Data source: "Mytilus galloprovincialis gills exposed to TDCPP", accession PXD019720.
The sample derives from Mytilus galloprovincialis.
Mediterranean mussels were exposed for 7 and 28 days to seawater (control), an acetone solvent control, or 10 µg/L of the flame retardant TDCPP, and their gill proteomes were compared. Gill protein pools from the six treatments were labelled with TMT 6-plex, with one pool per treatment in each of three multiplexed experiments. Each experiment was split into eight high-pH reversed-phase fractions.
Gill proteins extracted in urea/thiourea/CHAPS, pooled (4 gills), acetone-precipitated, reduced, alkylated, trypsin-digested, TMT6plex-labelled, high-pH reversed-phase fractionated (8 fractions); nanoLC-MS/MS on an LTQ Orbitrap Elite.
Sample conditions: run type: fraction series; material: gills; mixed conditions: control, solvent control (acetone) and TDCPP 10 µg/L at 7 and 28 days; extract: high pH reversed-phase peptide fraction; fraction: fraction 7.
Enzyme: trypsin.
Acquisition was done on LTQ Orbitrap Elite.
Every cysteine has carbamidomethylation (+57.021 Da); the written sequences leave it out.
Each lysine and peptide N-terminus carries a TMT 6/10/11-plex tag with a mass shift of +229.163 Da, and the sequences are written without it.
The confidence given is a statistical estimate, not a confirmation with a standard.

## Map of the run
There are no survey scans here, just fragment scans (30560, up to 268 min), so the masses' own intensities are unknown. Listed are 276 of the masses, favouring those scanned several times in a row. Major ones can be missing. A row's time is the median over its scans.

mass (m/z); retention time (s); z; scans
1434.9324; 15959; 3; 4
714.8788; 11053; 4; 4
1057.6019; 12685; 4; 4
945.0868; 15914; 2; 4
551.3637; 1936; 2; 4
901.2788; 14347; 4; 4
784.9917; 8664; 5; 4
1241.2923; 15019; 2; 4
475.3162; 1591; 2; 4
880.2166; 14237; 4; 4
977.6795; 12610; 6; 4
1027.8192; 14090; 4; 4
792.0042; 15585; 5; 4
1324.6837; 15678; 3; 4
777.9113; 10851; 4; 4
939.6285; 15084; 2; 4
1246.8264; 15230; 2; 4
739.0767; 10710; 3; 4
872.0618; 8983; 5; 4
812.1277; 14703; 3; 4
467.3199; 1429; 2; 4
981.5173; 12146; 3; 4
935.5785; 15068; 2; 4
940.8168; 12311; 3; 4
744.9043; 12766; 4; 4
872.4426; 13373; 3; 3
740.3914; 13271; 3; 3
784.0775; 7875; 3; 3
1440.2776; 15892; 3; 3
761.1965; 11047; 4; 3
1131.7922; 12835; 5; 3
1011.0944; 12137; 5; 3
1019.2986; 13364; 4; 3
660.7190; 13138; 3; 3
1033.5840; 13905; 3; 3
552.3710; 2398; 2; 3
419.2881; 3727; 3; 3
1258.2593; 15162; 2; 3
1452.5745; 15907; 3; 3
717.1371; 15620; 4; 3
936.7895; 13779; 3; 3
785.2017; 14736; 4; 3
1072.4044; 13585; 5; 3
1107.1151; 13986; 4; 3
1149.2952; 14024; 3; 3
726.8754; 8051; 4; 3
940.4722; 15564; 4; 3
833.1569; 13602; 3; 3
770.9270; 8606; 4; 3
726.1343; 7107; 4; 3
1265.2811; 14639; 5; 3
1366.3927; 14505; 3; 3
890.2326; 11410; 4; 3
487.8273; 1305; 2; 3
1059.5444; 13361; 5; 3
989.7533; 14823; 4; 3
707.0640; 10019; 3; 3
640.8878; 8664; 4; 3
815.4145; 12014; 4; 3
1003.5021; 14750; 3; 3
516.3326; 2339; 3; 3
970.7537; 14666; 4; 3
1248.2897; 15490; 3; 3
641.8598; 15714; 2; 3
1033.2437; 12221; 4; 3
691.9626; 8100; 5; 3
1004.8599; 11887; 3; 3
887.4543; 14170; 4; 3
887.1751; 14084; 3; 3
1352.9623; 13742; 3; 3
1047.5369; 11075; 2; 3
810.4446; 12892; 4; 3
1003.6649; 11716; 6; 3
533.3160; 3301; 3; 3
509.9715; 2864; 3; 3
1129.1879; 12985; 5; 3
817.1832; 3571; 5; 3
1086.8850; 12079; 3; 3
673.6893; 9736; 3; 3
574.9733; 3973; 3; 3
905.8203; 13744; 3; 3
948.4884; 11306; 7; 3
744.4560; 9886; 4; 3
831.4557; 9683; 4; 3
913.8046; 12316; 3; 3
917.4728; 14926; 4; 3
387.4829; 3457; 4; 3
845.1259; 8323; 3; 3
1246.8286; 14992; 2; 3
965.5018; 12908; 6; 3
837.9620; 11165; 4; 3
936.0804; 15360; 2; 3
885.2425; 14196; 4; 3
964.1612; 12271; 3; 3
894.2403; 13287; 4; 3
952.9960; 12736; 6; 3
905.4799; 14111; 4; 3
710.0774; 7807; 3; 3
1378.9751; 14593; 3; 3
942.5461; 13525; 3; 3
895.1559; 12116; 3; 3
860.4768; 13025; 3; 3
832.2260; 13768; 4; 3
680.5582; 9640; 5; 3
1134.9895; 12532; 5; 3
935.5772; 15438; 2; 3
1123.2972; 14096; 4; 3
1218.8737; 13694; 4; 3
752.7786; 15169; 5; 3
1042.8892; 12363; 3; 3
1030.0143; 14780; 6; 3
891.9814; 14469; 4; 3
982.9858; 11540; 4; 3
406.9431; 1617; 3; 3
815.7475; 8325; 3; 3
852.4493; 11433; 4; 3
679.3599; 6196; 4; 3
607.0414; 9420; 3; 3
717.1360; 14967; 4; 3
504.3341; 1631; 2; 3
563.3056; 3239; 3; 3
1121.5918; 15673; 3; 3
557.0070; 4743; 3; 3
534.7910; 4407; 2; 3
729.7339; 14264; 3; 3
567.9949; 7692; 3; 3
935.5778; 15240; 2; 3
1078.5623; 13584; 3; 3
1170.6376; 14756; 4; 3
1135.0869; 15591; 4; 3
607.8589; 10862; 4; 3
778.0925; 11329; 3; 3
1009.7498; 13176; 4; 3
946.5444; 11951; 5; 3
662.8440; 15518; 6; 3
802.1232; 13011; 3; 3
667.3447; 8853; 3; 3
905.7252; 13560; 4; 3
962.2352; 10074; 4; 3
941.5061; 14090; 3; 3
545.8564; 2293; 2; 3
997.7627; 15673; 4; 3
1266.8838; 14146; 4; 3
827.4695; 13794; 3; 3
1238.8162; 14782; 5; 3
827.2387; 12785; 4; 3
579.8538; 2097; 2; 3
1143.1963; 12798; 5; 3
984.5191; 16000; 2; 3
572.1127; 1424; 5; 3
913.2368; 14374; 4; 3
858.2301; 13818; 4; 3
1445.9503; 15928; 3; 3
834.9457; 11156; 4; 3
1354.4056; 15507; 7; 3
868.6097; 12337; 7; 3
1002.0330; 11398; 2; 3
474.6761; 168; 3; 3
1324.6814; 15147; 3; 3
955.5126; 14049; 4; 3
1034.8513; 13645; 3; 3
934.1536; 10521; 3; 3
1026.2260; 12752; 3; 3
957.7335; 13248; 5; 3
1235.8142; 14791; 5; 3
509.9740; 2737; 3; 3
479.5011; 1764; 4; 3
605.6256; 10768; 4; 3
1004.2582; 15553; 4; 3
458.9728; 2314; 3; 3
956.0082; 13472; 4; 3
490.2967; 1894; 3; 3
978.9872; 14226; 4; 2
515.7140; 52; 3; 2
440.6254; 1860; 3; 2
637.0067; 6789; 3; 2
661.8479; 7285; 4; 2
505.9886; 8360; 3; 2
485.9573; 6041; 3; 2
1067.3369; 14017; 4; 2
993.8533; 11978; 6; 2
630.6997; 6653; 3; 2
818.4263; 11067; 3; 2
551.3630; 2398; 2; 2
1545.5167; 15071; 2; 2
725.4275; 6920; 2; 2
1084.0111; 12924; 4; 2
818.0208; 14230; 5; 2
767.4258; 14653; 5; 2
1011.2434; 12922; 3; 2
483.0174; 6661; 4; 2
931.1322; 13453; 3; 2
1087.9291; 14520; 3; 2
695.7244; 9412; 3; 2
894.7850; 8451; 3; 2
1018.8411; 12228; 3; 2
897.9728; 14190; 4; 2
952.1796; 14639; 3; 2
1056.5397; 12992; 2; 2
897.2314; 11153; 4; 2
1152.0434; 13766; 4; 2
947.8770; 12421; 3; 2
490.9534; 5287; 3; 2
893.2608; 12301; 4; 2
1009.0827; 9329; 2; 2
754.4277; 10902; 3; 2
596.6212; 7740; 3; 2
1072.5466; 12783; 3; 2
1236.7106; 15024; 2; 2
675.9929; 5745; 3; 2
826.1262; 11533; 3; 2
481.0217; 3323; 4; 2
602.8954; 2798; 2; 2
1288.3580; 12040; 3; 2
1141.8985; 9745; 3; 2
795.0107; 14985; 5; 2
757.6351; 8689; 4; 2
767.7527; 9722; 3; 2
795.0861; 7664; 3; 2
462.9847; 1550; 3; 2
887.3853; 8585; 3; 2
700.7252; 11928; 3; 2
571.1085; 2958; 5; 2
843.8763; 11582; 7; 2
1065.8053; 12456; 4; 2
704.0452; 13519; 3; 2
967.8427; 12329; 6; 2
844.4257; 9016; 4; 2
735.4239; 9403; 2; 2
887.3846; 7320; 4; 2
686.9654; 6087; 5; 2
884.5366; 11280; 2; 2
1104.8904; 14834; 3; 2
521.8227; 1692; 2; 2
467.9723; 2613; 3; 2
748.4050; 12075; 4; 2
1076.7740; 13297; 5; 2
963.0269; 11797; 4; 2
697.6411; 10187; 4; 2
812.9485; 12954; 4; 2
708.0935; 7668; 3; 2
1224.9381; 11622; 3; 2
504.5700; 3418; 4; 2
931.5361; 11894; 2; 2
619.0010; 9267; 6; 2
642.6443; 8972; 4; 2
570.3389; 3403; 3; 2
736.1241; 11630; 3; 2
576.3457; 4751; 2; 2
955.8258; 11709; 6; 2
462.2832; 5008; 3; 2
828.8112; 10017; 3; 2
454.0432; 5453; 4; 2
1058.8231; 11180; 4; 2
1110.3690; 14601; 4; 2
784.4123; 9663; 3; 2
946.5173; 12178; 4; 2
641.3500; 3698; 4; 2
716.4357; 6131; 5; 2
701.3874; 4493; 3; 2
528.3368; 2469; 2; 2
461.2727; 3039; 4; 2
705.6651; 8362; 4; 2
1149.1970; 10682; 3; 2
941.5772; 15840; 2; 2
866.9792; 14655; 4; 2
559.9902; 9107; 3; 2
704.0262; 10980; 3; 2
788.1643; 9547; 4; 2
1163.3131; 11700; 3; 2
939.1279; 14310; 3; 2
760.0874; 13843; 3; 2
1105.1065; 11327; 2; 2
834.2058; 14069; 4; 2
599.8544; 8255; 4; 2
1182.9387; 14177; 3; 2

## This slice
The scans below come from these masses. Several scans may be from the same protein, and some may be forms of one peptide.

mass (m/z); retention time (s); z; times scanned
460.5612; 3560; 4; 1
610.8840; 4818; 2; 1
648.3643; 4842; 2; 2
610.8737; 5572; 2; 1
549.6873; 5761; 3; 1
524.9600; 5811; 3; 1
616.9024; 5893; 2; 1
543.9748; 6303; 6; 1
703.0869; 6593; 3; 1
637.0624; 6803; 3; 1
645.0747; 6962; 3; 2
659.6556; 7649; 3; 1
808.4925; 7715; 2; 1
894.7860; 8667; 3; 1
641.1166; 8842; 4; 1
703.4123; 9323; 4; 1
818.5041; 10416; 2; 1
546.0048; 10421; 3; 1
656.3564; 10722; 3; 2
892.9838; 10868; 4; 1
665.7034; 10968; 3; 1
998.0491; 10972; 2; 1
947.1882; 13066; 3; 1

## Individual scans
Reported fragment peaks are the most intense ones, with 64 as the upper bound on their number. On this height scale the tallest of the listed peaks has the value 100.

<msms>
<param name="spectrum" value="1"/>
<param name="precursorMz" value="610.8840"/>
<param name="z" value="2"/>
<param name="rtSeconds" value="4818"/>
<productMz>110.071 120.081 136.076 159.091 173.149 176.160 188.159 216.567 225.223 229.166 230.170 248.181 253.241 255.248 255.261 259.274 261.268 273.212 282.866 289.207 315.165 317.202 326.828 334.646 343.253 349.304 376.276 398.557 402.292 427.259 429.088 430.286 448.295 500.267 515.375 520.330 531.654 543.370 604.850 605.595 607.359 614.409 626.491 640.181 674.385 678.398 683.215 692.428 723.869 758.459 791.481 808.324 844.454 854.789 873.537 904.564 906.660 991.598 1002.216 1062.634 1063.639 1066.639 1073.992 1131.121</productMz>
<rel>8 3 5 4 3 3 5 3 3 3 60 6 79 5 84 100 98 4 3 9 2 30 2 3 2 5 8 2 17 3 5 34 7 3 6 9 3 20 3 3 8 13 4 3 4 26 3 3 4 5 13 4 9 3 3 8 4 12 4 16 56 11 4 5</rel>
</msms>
Peptide candidates:
1) SLIASGSK (confidence 99%)
From: Polyadenylation factor subunit 2 (MGAL_10B058152, A0A8B6H0B5)
Identified fragments: 230.17 tag ion, 289.21 a_1, 317.20 b_1, 376.28 y_1, 402.29 a_2, 430.29 b_2, 515.38 a_3, 520.33 y_3, 543.37 b_3, 607.36 y_4, 614.41 b_4, 678.40 y_5, 758.46 b_6, 791.48 y_6, 904.56 y_7

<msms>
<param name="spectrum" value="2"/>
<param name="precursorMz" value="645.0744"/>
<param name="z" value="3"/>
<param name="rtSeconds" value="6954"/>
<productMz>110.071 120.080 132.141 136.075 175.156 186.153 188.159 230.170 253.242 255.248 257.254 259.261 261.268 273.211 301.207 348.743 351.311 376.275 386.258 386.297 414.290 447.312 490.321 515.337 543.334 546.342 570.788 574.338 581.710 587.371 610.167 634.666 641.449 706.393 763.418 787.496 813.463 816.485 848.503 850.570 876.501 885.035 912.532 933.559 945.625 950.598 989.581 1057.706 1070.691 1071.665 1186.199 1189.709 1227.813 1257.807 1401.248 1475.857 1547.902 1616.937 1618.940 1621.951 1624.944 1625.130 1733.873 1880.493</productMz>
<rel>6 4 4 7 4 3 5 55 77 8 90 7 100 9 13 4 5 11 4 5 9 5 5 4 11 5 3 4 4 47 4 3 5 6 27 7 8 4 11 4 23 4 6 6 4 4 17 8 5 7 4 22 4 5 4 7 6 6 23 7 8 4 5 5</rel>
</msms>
Peptide candidates:
1) AIEYGIIKPNK (confidence 99%)
From: Uncharacterized protein (MGAL_10B080761, A0A8B6DKH9)
Identified fragments: 136.08 imm(Y), 230.17 tag ion, 273.21 a_1, 301.21 b_1, 376.28 y_1, 386.30 a_2, 414.29 b_2, 490.32 y_2, 515.34 a_3, 543.33 b_3, 587.37 y_3, 641.45 int. GIIK, 706.39 b_4, 763.42 b_5, 848.50 a_6, 876.50 b_6, 989.58 b_7, 1057.71 y_5, 1227.81 y_7

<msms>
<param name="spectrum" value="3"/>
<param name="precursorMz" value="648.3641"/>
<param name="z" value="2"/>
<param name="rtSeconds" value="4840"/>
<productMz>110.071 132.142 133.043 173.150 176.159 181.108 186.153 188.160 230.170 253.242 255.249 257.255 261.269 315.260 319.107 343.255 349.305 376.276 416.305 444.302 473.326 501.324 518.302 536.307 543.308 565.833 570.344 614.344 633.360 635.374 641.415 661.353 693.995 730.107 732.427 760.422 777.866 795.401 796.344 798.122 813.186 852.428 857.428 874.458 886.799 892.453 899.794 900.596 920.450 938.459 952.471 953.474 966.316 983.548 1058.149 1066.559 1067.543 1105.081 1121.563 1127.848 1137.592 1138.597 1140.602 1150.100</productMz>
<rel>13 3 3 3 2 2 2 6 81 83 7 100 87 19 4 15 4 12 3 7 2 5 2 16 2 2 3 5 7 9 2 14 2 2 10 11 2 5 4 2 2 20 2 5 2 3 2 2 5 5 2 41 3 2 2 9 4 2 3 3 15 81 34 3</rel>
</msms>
Peptide candidates:
1) ITGCVCK (confidence 99%)
From: a variant or close relative of Uncharacterized protein (MGAL_10B012551, A0A8B6H523)
Identified fragments: 133.04 imm(C(cam)), 230.17 tag ion, 315.26 a_1, 319.11 int. TGC, 343.26 b_1, 376.28 y_1, 416.31 a_2, 444.30 b_2, 473.33 a_3, 501.32 b_3, 536.31 y_2, 633.36 a_4, 635.37 y_3, 661.35 b_4, 732.43 a_5, 760.42 b_5, 795.40 y_4, 852.43 y_5, 892.45 a_6, 920.45 b_6, 953.47 y_6

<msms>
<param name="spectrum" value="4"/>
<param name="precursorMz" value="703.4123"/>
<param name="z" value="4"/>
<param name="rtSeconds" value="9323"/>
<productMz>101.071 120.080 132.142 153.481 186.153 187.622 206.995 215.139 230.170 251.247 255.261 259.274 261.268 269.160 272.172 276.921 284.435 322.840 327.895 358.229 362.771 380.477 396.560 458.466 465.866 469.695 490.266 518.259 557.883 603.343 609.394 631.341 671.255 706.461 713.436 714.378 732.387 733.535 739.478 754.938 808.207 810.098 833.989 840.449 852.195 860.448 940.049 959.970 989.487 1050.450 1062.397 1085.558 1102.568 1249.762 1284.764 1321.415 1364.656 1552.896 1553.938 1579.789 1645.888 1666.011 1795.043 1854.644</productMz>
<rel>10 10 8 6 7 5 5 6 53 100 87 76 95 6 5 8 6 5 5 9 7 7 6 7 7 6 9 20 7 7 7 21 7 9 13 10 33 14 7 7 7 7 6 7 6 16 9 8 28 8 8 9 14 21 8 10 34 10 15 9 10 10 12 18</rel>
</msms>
Peptide candidates:
1) QCLTQELFDQLKDKK (confidence 99%)
From: Creatine kinase (MGAL_10B039074, A0A8B6G3F1)
Identified fragments: 101.07 imm(Q), 120.08 imm(F), 230.17 tag ion, 358.23 b_1, 490.27 a_2, 518.26 b_2, 603.34 a_3, 631.34 b_3, 714.38 b_4-18, 732.39 b_4, 733.54 y_2, 860.45 b_5, 989.49 b_6, 1085.56 b_7-17, 1102.57 b_7, 1364.66 b_9

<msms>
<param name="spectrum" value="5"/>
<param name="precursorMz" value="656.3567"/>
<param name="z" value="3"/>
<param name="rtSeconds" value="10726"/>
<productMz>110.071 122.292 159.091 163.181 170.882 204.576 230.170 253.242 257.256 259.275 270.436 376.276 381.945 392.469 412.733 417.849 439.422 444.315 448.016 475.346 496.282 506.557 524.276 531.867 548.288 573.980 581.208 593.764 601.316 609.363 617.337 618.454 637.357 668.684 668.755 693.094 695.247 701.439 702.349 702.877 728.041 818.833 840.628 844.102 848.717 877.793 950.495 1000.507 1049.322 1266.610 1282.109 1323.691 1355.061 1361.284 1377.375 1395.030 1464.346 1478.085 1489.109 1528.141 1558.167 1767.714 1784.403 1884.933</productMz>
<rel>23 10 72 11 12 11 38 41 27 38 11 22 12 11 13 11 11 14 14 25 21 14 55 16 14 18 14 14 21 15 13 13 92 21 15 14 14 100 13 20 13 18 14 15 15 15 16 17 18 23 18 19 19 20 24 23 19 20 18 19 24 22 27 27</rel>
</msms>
Peptide candidates:
1) MYIPQSMWPEVK (confidence 95%)
From: Multifunctional fusion protein (MGAL_10B087432, A0A8B6HF71)
Identified fragments: 159.09 imm(W), 230.17 tag ion, 376.28 y_1, 475.35 y_2, 496.28 a_2, 524.28 b_2, 609.36 a_3, 617.34 y_8^2+, 637.36 b_3, 701.44 y_4, 1266.61 b_8

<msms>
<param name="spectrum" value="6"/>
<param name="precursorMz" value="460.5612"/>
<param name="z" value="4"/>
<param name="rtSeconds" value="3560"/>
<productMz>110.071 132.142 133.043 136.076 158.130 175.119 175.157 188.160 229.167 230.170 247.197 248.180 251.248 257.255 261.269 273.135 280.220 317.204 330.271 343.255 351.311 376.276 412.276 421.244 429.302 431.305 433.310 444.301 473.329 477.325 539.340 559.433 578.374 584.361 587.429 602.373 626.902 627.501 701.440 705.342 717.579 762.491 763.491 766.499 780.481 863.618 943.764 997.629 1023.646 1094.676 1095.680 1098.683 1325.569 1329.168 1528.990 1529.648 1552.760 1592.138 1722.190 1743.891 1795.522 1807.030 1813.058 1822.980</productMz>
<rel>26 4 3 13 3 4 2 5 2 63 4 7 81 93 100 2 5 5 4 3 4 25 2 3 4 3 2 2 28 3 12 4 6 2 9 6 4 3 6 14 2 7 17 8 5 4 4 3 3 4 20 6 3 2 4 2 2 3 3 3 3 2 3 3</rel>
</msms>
Peptide candidates:
1) KPPKVEPK (confidence 90%)
From: Annexin (MGAL_10B048093, A0A8B6F861)
Identified fragments: 230.17 tag ion, 376.28 y_1, 473.33 y_2, 559.43 a_1, 578.37 y_6^2+, 584.36 y_3-18, 587.43 b_1, 602.37 y_3, 626.90 y_7^2+, 701.44 y_4

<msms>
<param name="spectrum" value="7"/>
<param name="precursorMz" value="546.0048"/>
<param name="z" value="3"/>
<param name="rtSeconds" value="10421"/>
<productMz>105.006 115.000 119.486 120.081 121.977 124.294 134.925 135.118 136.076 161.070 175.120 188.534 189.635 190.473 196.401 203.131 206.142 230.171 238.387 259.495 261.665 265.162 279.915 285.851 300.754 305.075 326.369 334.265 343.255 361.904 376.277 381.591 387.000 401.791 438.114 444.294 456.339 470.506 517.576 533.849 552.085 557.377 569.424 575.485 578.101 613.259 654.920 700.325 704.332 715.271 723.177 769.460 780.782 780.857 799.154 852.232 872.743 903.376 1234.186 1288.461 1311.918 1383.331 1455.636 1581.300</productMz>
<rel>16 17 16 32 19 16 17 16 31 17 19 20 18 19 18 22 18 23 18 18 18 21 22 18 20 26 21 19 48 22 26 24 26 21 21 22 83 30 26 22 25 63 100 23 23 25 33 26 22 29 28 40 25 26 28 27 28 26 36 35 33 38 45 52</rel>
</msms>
Peptide candidates:
1) LLLPSNPDIGVLR (confidence 99%)
From: Cilia- and flagella-associated protein 206 (MGAL_10B006720, A0A8B6GA24)
Identified fragments: 175.12 y_1, 230.17 tag ion, 343.26 b_1, 444.29 y_4, 456.34 b_2, 557.38 y_5, 569.42 b_3, 769.46 y_7

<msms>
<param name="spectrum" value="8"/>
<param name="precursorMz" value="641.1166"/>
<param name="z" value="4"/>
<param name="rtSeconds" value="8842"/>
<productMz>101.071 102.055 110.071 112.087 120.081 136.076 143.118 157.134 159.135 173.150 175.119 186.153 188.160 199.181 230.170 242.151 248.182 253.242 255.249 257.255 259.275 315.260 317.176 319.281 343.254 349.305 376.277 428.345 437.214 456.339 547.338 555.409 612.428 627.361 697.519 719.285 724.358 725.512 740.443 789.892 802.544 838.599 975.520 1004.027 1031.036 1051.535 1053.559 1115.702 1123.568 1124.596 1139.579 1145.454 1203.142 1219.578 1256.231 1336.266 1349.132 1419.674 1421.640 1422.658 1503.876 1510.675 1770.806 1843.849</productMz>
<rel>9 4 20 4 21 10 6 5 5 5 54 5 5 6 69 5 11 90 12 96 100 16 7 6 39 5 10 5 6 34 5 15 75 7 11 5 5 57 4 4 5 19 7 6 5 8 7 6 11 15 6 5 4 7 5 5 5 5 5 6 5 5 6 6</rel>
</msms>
Peptide candidates:
1) LLVGLLQANRDESKEFDR (confidence 99%)
From: Annexin (MGAL_10B048093, A0A8B6F861)
Identified fragments: 101.07 imm(Q), 102.06 imm(E), 112.09 imm(R-17), 120.08 imm(F), 175.12 y_1, 230.17 tag ion, 315.26 a_1, 343.25 b_1, 428.35 a_2, 437.21 y_3, 456.34 b_2, 555.41 b_3, 612.43 b_4, 697.52 a_5, 725.51 b_5, 789.89 y_11-17^2+, 838.60 b_6, 975.52 y_14^2+, 1004.03 y_15^2+, 1053.56 y_16^2+

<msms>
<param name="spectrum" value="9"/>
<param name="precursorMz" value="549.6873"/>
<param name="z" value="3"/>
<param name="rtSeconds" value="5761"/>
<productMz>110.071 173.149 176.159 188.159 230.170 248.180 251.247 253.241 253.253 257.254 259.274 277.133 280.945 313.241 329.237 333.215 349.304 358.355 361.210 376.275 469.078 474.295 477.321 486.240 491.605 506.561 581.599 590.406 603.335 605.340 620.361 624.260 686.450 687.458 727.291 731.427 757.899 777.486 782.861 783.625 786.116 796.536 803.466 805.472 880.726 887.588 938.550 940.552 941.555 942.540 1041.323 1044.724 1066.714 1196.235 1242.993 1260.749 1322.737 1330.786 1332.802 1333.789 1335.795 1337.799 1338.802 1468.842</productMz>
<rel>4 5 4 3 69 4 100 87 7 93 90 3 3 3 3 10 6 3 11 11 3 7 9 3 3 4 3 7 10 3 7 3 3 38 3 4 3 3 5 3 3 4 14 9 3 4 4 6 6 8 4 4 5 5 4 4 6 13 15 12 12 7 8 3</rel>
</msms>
Peptide candidates:
1) MIEKPITK (confidence 90%)
From: Cilia- and flagella-associated protein 206 (MGAL_10B006720, A0A8B6GA24)
Identified fragments: 230.17 tag ion, 333.22 a_1, 361.21 b_1, 376.28 y_1, 474.30 b_2, 477.32 y_2, 590.41 y_3, 603.34 b_3, 687.46 y_4, 1044.72 y_5

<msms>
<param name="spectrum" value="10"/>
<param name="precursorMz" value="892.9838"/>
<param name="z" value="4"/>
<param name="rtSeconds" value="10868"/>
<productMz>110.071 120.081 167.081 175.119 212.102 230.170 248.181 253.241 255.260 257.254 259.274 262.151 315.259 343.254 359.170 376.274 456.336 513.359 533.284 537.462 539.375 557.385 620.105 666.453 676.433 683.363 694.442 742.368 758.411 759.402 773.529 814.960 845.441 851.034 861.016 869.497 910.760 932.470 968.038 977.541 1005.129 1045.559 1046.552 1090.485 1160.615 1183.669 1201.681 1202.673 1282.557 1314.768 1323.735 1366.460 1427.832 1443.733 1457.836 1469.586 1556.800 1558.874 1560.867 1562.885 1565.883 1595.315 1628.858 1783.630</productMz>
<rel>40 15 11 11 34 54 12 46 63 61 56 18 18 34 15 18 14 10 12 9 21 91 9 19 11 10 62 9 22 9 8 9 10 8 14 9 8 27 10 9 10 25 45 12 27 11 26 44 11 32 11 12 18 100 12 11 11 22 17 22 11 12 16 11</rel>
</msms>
Peptide candidates: no peptide assigned

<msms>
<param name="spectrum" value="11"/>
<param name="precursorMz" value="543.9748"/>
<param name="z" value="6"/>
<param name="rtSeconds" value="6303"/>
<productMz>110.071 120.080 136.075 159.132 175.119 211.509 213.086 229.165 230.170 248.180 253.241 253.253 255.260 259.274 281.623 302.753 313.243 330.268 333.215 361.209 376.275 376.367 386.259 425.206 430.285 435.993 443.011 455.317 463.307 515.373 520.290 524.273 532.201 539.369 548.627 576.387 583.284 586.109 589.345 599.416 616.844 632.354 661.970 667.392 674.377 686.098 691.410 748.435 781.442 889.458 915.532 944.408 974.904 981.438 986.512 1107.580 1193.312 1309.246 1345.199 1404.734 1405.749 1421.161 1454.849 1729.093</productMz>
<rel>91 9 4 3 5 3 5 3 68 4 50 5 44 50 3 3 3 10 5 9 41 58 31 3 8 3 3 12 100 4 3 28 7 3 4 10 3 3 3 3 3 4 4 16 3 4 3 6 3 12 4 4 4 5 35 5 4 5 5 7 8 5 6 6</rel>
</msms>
Peptide candidates:
1) MYHKVDTINHPKPDFGDISK (confidence 99%)
From: Creatine kinase (MGAL_10B039074, A0A8B6G3F1)
Identified fragments: 110.07 imm(H), 120.08 imm(F), 136.08 imm(Y), 230.17 tag ion, 333.22 a_1, 361.21 b_1, 376.28 y_1, 463.31 y_2, 524.27 b_2, 532.20 int. PDFGD, 576.39 y_3, 616.84 b_6^2+, 667.39 int. PKPD, 674.38 y_4-17, 691.41 y_4, 748.44 y_5, 781.44 y_10^2+, 889.46 b_11-17^2+, 1107.58 y_8

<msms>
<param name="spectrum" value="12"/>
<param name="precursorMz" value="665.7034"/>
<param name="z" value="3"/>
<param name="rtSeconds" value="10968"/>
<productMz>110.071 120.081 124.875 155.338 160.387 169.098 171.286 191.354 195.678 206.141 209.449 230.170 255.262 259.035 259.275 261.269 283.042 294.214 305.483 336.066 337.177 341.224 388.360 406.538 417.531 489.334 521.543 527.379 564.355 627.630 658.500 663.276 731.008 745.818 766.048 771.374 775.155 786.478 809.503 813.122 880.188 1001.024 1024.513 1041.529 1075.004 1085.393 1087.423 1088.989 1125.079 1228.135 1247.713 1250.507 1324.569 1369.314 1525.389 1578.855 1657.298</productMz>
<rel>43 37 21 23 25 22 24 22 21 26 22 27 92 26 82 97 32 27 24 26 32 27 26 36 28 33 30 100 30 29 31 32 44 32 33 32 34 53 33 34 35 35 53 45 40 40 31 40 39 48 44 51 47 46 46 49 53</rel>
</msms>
Peptide candidates:
1) ALLMQPAQYDAYLLR (confidence 90%)
From: Annexin (MGAL_10B048093, A0A8B6F861)
Identified fragments: 230.17 tag ion, 527.38 b_3, 564.36 y_4, 786.48 b_5, 1024.51 y_8-17, 1041.53 y_8

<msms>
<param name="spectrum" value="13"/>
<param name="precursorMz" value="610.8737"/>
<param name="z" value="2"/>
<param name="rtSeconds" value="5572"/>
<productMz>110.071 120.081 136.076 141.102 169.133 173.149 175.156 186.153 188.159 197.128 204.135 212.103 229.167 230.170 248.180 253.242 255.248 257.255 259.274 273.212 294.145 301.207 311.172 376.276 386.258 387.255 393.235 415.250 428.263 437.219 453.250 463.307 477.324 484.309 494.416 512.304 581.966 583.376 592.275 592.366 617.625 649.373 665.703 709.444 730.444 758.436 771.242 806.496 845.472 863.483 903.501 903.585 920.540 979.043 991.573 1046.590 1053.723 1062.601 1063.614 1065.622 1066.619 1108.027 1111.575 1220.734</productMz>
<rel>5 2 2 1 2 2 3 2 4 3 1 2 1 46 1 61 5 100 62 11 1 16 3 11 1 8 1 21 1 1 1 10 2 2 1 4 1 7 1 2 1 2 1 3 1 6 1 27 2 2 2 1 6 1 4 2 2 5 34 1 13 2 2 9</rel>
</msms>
Peptide candidates:
1) ANPVFSK (confidence 95%)
From: Uncharacterized protein (MGAL_10B012551, A0A8B6H523)
Identified fragments: 120.08 imm(F), 230.17 tag ion, 273.21 a_1, 301.21 b_1, 311.17 int. NPV, 376.28 y_1, 387.26 a_2, 415.25 b_2, 463.31 y_2, 484.31 a_3, 512.30 b_3, 592.37 y_3-18, 709.44 y_4, 730.44 a_5, 758.44 b_5, 806.50 y_5, 845.47 b_6, 920.54 y_6, 1220.73 precursor

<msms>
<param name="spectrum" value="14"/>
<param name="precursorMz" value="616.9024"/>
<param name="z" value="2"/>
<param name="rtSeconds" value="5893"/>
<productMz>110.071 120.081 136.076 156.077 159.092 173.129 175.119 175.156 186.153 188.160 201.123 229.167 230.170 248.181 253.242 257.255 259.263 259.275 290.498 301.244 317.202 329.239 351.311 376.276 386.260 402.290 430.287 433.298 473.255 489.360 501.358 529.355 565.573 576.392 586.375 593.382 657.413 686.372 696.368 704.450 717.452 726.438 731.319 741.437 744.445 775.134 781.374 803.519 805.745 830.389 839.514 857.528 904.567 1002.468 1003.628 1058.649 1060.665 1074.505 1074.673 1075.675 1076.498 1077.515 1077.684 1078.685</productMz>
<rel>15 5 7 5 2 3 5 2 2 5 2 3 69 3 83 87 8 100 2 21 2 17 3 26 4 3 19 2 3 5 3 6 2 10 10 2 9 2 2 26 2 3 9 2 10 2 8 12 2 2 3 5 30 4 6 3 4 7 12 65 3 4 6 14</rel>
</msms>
Peptide candidates:
1) VTVGASLK (confidence 99%)
From: Cysteine and histidine-rich domain-containing protein 1 (MGAL_10B072753, A0A8B6GKG6)
Identified fragments: 230.17 tag ion, 301.24 a_1, 329.24 b_1, 376.28 y_1, 402.29 a_2, 430.29 b_2, 489.36 y_2, 501.36 a_3, 529.36 b_3, 576.39 y_3, 586.38 b_4, 657.41 b_5, 704.45 y_5, 726.44 b_6-18, 744.45 b_6, 803.52 y_6, 839.51 b_7-18, 857.53 b_7, 904.57 y_7

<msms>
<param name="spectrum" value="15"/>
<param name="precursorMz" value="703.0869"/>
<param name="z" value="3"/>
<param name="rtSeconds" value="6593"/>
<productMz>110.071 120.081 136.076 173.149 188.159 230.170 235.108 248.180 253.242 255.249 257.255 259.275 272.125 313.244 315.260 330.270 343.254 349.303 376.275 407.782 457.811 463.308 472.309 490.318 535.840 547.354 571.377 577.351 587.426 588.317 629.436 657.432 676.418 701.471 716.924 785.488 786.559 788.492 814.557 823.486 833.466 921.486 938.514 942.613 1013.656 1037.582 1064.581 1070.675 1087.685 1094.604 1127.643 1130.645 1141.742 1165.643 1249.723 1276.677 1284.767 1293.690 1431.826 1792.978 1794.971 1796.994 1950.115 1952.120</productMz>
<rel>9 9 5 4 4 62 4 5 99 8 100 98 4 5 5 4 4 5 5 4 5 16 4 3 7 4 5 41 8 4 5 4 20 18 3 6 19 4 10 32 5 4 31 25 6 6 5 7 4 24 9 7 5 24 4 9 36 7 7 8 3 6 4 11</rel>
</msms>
Peptide candidates:
1) KNIQAGVDFVNKS (confidence 99%)
From: Malate dehydrogenase (MGAL_10B042068, A0A8B6C2Y2)
Identified fragments: 120.08 imm(F), 230.17 tag ion, 272.13 int. GVD, 407.78 b_3^2+, 463.31 y_2, 472.31 int. NK, 535.84 b_6^2+, 571.38 int. VNK, 577.35 y_3, 587.43 b_1, 676.42 y_4, 701.47 b_2, 786.56 a_3, 814.56 b_3, 823.49 y_5, 921.49 y_6-17, 938.51 y_6, 942.61 b_4, 1013.66 b_5, 1037.58 y_7, 1070.68 b_6, 1094.60 y_8, 1165.64 y_9, 1276.68 y_10-17, 1284.77 b_8, 1293.69 y_10, 1431.83 b_9

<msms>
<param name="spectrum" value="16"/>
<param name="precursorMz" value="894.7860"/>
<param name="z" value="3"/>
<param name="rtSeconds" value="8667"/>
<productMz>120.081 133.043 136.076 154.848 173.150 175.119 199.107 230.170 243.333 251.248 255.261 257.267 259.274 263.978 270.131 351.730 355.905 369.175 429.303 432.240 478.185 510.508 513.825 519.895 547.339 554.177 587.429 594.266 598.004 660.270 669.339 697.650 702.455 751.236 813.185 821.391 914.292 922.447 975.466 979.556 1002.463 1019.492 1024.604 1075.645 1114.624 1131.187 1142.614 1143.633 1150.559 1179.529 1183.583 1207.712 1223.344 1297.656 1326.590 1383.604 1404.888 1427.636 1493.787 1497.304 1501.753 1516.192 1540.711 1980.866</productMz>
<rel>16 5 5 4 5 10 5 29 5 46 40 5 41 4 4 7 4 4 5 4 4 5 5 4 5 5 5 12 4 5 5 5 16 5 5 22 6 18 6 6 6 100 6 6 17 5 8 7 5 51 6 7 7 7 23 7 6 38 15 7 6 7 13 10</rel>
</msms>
Peptide candidates:
1) KDGYGYLTFCPTNLGTTCR (confidence 99%)
From: Creatine kinase (MGAL_10B039074, A0A8B6G3F1)
Identified fragments: 120.08 imm(F), 133.04 imm(C(cam)), 136.08 imm(Y), 175.12 y_1, 199.11 int. PT, 230.17 tag ion, 351.73 b_2^2+, 587.43 b_1, 594.27 y_5, 702.46 b_2, 821.39 y_7, 922.45 y_8, 979.56 b_5, 1002.46 y_9-17, 1019.49 y_9, 1114.62 a_6, 1142.61 b_6, 1179.53 y_10, 1326.59 y_11, 1427.64 y_12, 1540.71 y_13

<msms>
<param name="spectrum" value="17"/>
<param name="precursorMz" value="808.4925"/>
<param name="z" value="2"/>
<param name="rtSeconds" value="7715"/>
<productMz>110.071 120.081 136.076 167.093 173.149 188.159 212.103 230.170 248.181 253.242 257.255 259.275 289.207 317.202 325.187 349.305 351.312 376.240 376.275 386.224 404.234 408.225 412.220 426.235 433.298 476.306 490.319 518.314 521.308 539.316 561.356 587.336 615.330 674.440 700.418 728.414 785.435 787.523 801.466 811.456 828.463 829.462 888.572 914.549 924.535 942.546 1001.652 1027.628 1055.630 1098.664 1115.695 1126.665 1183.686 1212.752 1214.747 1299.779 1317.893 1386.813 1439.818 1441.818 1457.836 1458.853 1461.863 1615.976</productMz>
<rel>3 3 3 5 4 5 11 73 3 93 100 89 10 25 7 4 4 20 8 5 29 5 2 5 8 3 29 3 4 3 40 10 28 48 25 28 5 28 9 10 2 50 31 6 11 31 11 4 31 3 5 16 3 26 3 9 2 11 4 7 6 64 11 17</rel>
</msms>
Peptide candidates:
1) SSPNLTILAGGK (confidence 99%)
From: Multifunctional fusion protein (MGAL_10B087432, A0A8B6HF71)
Identified fragments: 212.10 int. PN, 230.17 tag ion, 289.21 a_1, 317.20 b_1, 325.19 int. PNL, 376.24 a_2, 376.28 y_1, 386.22 b_2-18, 404.23 b_2, 412.22 int. SPNL, 426.24 int. PNLT, 433.30 y_2, 490.32 y_3, 539.32 int. PNLTI, 561.36 y_4, 587.34 a_4, 615.33 b_4, 674.44 y_5, 700.42 a_5, 728.41 b_5, 787.52 y_6, 801.47 a_6, 811.46 b_6-18, 829.46 b_6, 888.57 y_7, 914.55 a_7, 924.54 b_7-18, 942.55 b_7, 1001.65 y_8, 1027.63 a_8, 1055.63 b_8, 1098.66 y_9-17, 1115.70 y_9, 1126.67 b_9, 1183.69 b_10, 1212.75 y_10, 1299.78 y_11, 1615.98 precursor

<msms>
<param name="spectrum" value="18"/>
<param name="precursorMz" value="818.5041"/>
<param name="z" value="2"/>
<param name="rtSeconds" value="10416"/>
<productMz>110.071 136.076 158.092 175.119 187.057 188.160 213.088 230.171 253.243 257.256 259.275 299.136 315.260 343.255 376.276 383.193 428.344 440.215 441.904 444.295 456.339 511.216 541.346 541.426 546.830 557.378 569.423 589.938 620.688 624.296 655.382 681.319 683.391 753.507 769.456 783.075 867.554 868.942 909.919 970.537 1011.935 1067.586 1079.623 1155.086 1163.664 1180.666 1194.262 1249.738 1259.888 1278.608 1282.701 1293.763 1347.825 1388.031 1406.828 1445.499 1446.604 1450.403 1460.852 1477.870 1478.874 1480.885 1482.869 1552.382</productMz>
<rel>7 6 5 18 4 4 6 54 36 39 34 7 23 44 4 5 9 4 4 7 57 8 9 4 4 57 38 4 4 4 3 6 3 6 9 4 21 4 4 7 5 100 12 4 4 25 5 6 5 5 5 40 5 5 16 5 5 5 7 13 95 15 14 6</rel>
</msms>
The same neutral mass as scan 7, in a different charge state and at about the same time. Shared peaks include that scan's b_1, b_2, b_3, y_1, y_4, y_5 and y_7.
Peptide candidates:
1) LLLPSNPDIGVLR (confidence 99%)
From: Cilia- and flagella-associated protein 206 (MGAL_10B006720, A0A8B6GA24)
Identified fragments: 158.09 y_1-17, 175.12 y_1, 213.09 int. PD, 230.17 tag ion, 299.14 int. PSN, 315.26 a_1, 343.26 b_1, 383.19 int. PDIG, 428.34 a_2, 440.22 int. NPDI, 444.30 y_4, 456.34 b_2, 511.22 int. PSNPD, 541.43 a_3, 557.38 y_5, 569.42 b_3, 624.30 int. PSNPDI, 655.38 y_6-17, 753.51 b_5, 769.46 y_7, 867.55 b_6, 970.54 y_9, 1067.59 y_10, 1079.62 b_8, 1180.67 y_11, 1249.74 b_10, 1293.76 y_12

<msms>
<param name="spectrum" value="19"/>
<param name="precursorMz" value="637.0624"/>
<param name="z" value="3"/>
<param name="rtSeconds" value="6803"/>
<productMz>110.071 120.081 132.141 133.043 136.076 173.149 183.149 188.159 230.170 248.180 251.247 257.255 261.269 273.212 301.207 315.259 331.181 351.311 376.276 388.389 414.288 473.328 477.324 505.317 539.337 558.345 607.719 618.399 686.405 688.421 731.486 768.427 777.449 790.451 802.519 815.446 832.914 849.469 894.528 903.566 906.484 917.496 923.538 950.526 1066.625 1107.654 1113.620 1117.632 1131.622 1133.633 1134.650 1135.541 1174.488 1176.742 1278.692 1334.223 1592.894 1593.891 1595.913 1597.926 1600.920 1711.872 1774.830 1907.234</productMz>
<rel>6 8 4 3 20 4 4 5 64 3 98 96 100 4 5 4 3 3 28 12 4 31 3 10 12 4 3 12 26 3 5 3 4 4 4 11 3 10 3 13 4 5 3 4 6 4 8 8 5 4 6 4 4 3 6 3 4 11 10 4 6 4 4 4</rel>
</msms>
Peptide candidates:
1) AANKYTALIEK (confidence 90%)
From: Cilia- and flagella-associated protein 206 (MGAL_10B006720, A0A8B6GA24)
Identified fragments: 136.08 imm(Y), 230.17 tag ion, 273.21 a_1, 301.21 b_1, 376.28 y_1, 505.32 y_2, 618.40 y_3, 731.49 y_4, 802.52 y_5, 903.57 y_6, 1066.63 y_7, 1107.65 b_6

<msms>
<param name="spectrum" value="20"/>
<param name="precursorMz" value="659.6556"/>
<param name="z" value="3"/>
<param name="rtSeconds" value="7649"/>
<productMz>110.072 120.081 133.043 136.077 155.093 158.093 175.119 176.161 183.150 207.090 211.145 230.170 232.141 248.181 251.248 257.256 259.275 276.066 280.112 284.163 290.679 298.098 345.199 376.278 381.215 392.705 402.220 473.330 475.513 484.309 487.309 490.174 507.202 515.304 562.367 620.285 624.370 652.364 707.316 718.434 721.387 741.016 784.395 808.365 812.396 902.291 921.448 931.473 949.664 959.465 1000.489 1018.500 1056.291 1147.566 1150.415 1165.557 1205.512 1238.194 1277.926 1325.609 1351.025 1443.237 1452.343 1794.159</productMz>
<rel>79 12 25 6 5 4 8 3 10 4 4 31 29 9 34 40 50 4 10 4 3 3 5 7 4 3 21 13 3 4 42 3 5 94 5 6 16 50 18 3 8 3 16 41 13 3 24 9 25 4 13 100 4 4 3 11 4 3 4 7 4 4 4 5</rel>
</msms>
Peptide candidates:
1) DGIHCFPLTSLCDGR (confidence 99%)
From: Uncharacterized protein (MGAL_10B089393, A0A8B6H5D0)
Identified fragments: 110.07 imm(H), 120.08 imm(F), 133.04 imm(C(cam)), 158.09 y_1-17, 175.12 y_1, 183.15 int. PL-28, 211.15 int. PL, 230.17 tag ion, 232.14 y_2, 276.07 int. CD, 298.10 int. HC, 345.20 b_1, 402.22 b_2, 487.31 a_3, 490.17 y_4-17, 507.20 y_4, 515.30 b_3, 620.29 y_5, 624.37 a_4, 652.36 b_4, 707.32 y_6, 784.40 a_5, 808.37 y_7, 812.40 b_5, 921.45 y_8, 931.47 a_6, 959.47 b_6, 1000.49 y_9-18, 1018.50 y_9, 1147.57 y_10-18, 1325.61 y_11

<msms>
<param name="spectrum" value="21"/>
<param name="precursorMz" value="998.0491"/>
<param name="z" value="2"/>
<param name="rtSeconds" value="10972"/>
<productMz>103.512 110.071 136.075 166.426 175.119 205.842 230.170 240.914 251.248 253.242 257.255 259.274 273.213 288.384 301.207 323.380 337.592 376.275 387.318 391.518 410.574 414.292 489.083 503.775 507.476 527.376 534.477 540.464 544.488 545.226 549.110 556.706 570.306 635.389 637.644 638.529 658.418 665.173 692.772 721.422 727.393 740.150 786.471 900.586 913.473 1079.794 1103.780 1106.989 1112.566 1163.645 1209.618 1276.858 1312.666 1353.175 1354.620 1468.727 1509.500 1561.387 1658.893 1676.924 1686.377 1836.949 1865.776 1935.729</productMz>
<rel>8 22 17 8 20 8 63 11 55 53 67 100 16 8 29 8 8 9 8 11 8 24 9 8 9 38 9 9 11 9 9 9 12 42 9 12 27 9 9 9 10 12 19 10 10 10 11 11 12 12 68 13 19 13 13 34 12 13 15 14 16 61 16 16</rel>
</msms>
Peptide candidates:
1) ALLMQPAQYDAYLLR (confidence 99%)
From: Annexin (MGAL_10B048093, A0A8B6F861)
Identified fragments: 136.08 imm(Y), 175.12 y_1, 230.17 tag ion, 273.21 a_1, 301.21 b_1, 414.29 b_2, 527.38 b_3, 635.39 y_5, 658.42 b_4, 786.47 b_5, 913.47 y_7, 1112.57 y_9, 1209.62 y_10, 1468.73 y_12

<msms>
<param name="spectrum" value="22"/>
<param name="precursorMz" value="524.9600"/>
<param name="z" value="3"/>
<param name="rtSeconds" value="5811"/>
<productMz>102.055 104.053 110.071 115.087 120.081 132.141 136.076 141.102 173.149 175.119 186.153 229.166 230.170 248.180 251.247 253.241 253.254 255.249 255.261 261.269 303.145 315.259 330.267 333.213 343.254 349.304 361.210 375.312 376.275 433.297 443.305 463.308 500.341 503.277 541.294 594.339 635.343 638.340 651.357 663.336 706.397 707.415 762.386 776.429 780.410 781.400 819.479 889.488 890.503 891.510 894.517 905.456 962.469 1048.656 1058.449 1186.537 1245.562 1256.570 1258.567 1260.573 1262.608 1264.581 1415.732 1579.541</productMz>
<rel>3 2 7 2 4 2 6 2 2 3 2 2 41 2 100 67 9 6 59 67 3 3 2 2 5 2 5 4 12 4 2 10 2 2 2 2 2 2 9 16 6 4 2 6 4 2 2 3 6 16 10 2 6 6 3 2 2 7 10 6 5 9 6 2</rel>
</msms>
Peptide candidates:
1) MYRLEGMSK (confidence 90%)
From: Creatine kinase (MGAL_10B039074, A0A8B6G3F1)
Identified fragments: 102.06 imm(E), 104.05 imm(M), 136.08 imm(Y), 230.17 tag ion, 333.21 a_1, 361.21 b_1, 376.28 y_1, 463.31 y_2, 594.34 y_3, 651.36 y_4, 663.34 b_3-17, 776.43 b_4-17, 780.41 y_5

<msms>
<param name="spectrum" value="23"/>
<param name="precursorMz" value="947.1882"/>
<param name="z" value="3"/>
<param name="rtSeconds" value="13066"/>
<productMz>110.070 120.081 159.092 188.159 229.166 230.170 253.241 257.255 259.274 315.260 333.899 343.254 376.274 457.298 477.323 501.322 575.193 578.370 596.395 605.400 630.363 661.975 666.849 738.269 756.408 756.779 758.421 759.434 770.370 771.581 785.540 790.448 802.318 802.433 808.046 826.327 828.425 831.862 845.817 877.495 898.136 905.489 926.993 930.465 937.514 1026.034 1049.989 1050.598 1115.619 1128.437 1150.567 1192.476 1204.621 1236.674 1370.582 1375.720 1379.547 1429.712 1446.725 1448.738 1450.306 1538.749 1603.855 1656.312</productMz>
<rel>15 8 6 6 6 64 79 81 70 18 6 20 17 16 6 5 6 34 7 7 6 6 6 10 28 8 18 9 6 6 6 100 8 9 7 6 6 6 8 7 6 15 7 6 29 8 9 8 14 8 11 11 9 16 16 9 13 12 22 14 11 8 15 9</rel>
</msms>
Peptide candidates:
1) INPSDFKDLDWLFPDTTK (confidence 99%)
From: Cilia- and flagella-associated protein 206 (MGAL_10B006720, A0A8B6GA24)
Identified fragments: 120.08 imm(F), 159.09 imm(W), 230.17 tag ion, 315.26 a_1, 343.25 b_1, 376.27 y_1, 457.30 b_2, 477.32 y_2, 578.37 y_3, 756.41 b_5, 790.45 y_5, 802.43 b_10^2+, 937.51 y_6, 1050.60 y_7, 1236.67 y_8, 1603.86 b_10

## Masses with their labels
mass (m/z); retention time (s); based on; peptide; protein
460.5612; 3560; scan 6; KPPKVEPK; Annexin (A0A8B6F861)
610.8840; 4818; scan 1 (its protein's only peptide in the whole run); SLIASGSK; Polyadenylation factor subunit 2 (A0A8B6H0B5) (rests on one peptide)
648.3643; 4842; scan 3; ITGCVCK; a variant or close relative of Uncharacterized protein (A0A8B6H523)
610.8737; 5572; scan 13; ANPVFSK; Uncharacterized protein (A0A8B6H523)
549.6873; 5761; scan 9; MIEKPITK; Cilia- and flagella-associated protein 206 (A0A8B6GA24)
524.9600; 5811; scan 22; MYRLEGMSK; Creatine kinase (A0A8B6G3F1)
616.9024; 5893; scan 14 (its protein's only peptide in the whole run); VTVGASLK; Cysteine and histidine-rich domain-containing protein 1 (A0A8B6GKG6) (rests on one peptide)
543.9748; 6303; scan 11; MYHKVDTINHPKPDFGDISK; Creatine kinase (A0A8B6G3F1)
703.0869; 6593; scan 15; KNIQAGVDFVNKS; Malate dehydrogenase (A0A8B6C2Y2)
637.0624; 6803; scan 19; AANKYTALIEK; Cilia- and flagella-associated protein 206 (A0A8B6GA24)
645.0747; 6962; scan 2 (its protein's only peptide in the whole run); AIEYGIIKPNK; Uncharacterized protein (A0A8B6DKH9) (rests on one peptide)
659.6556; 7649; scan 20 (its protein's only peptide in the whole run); DGIHCFPLTSLCDGR; Uncharacterized protein (A0A8B6H5D0) (rests on one peptide)
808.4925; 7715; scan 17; SSPNLTILAGGK; Multifunctional fusion protein (A0A8B6HF71)
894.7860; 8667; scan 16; KDGYGYLTFCPTNLGTTCR; Creatine kinase (A0A8B6G3F1)
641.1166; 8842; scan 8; LLVGLLQANRDESKEFDR; Annexin (A0A8B6F861)
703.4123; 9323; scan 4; QCLTQELFDQLKDKK; Creatine kinase (A0A8B6G3F1)
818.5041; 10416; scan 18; LLLPSNPDIGVLR; Cilia- and flagella-associated protein 206 (A0A8B6GA24)
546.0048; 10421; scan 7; LLLPSNPDIGVLR; Cilia- and flagella-associated protein 206 (A0A8B6GA24)
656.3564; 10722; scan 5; MYIPQSMWPEVK; Multifunctional fusion protein (A0A8B6HF71)
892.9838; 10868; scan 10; not assigned; -
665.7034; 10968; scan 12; ALLMQPAQYDAYLLR; Annexin (A0A8B6F861)
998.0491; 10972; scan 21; ALLMQPAQYDAYLLR; Annexin (A0A8B6F861)
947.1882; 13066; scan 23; INPSDFKDLDWLFPDTTK; Cilia- and flagella-associated protein 206 (A0A8B6GA24)

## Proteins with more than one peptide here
- Scans 3 and 13: 2 peptides of Uncharacterized protein (MGAL_10B012551, A0A8B6H523) or of its close relatives.
- Scans 4, 11, 16 and 22: 4 peptides of Creatine kinase (MGAL_10B039074, A0A8B6G3F1). These scans cover residues 26-40, 85-104, 164-172 and 259-277 of its 341 residues.
- Scans 5 and 17: 2 peptides of Multifunctional fusion protein (MGAL_10B087432, A0A8B6HF71). These scans cover residues 362-373 and 416-427 of its 557 residues.
- Scans 6, 8, 12 and 21: 3 peptides of Annexin (MGAL_10B048093, A0A8B6F861). These scans cover residues 384-391, 506-520 and 927-944 of its 1108 residues.
- Scans 7, 9, 18, 19 and 23: 4 peptides of Cilia- and flagella-associated protein 206 (MGAL_10B006720, A0A8B6GA24). These scans cover residues 236-246, 389-406, 429-441 and 504-511 of its 622 residues.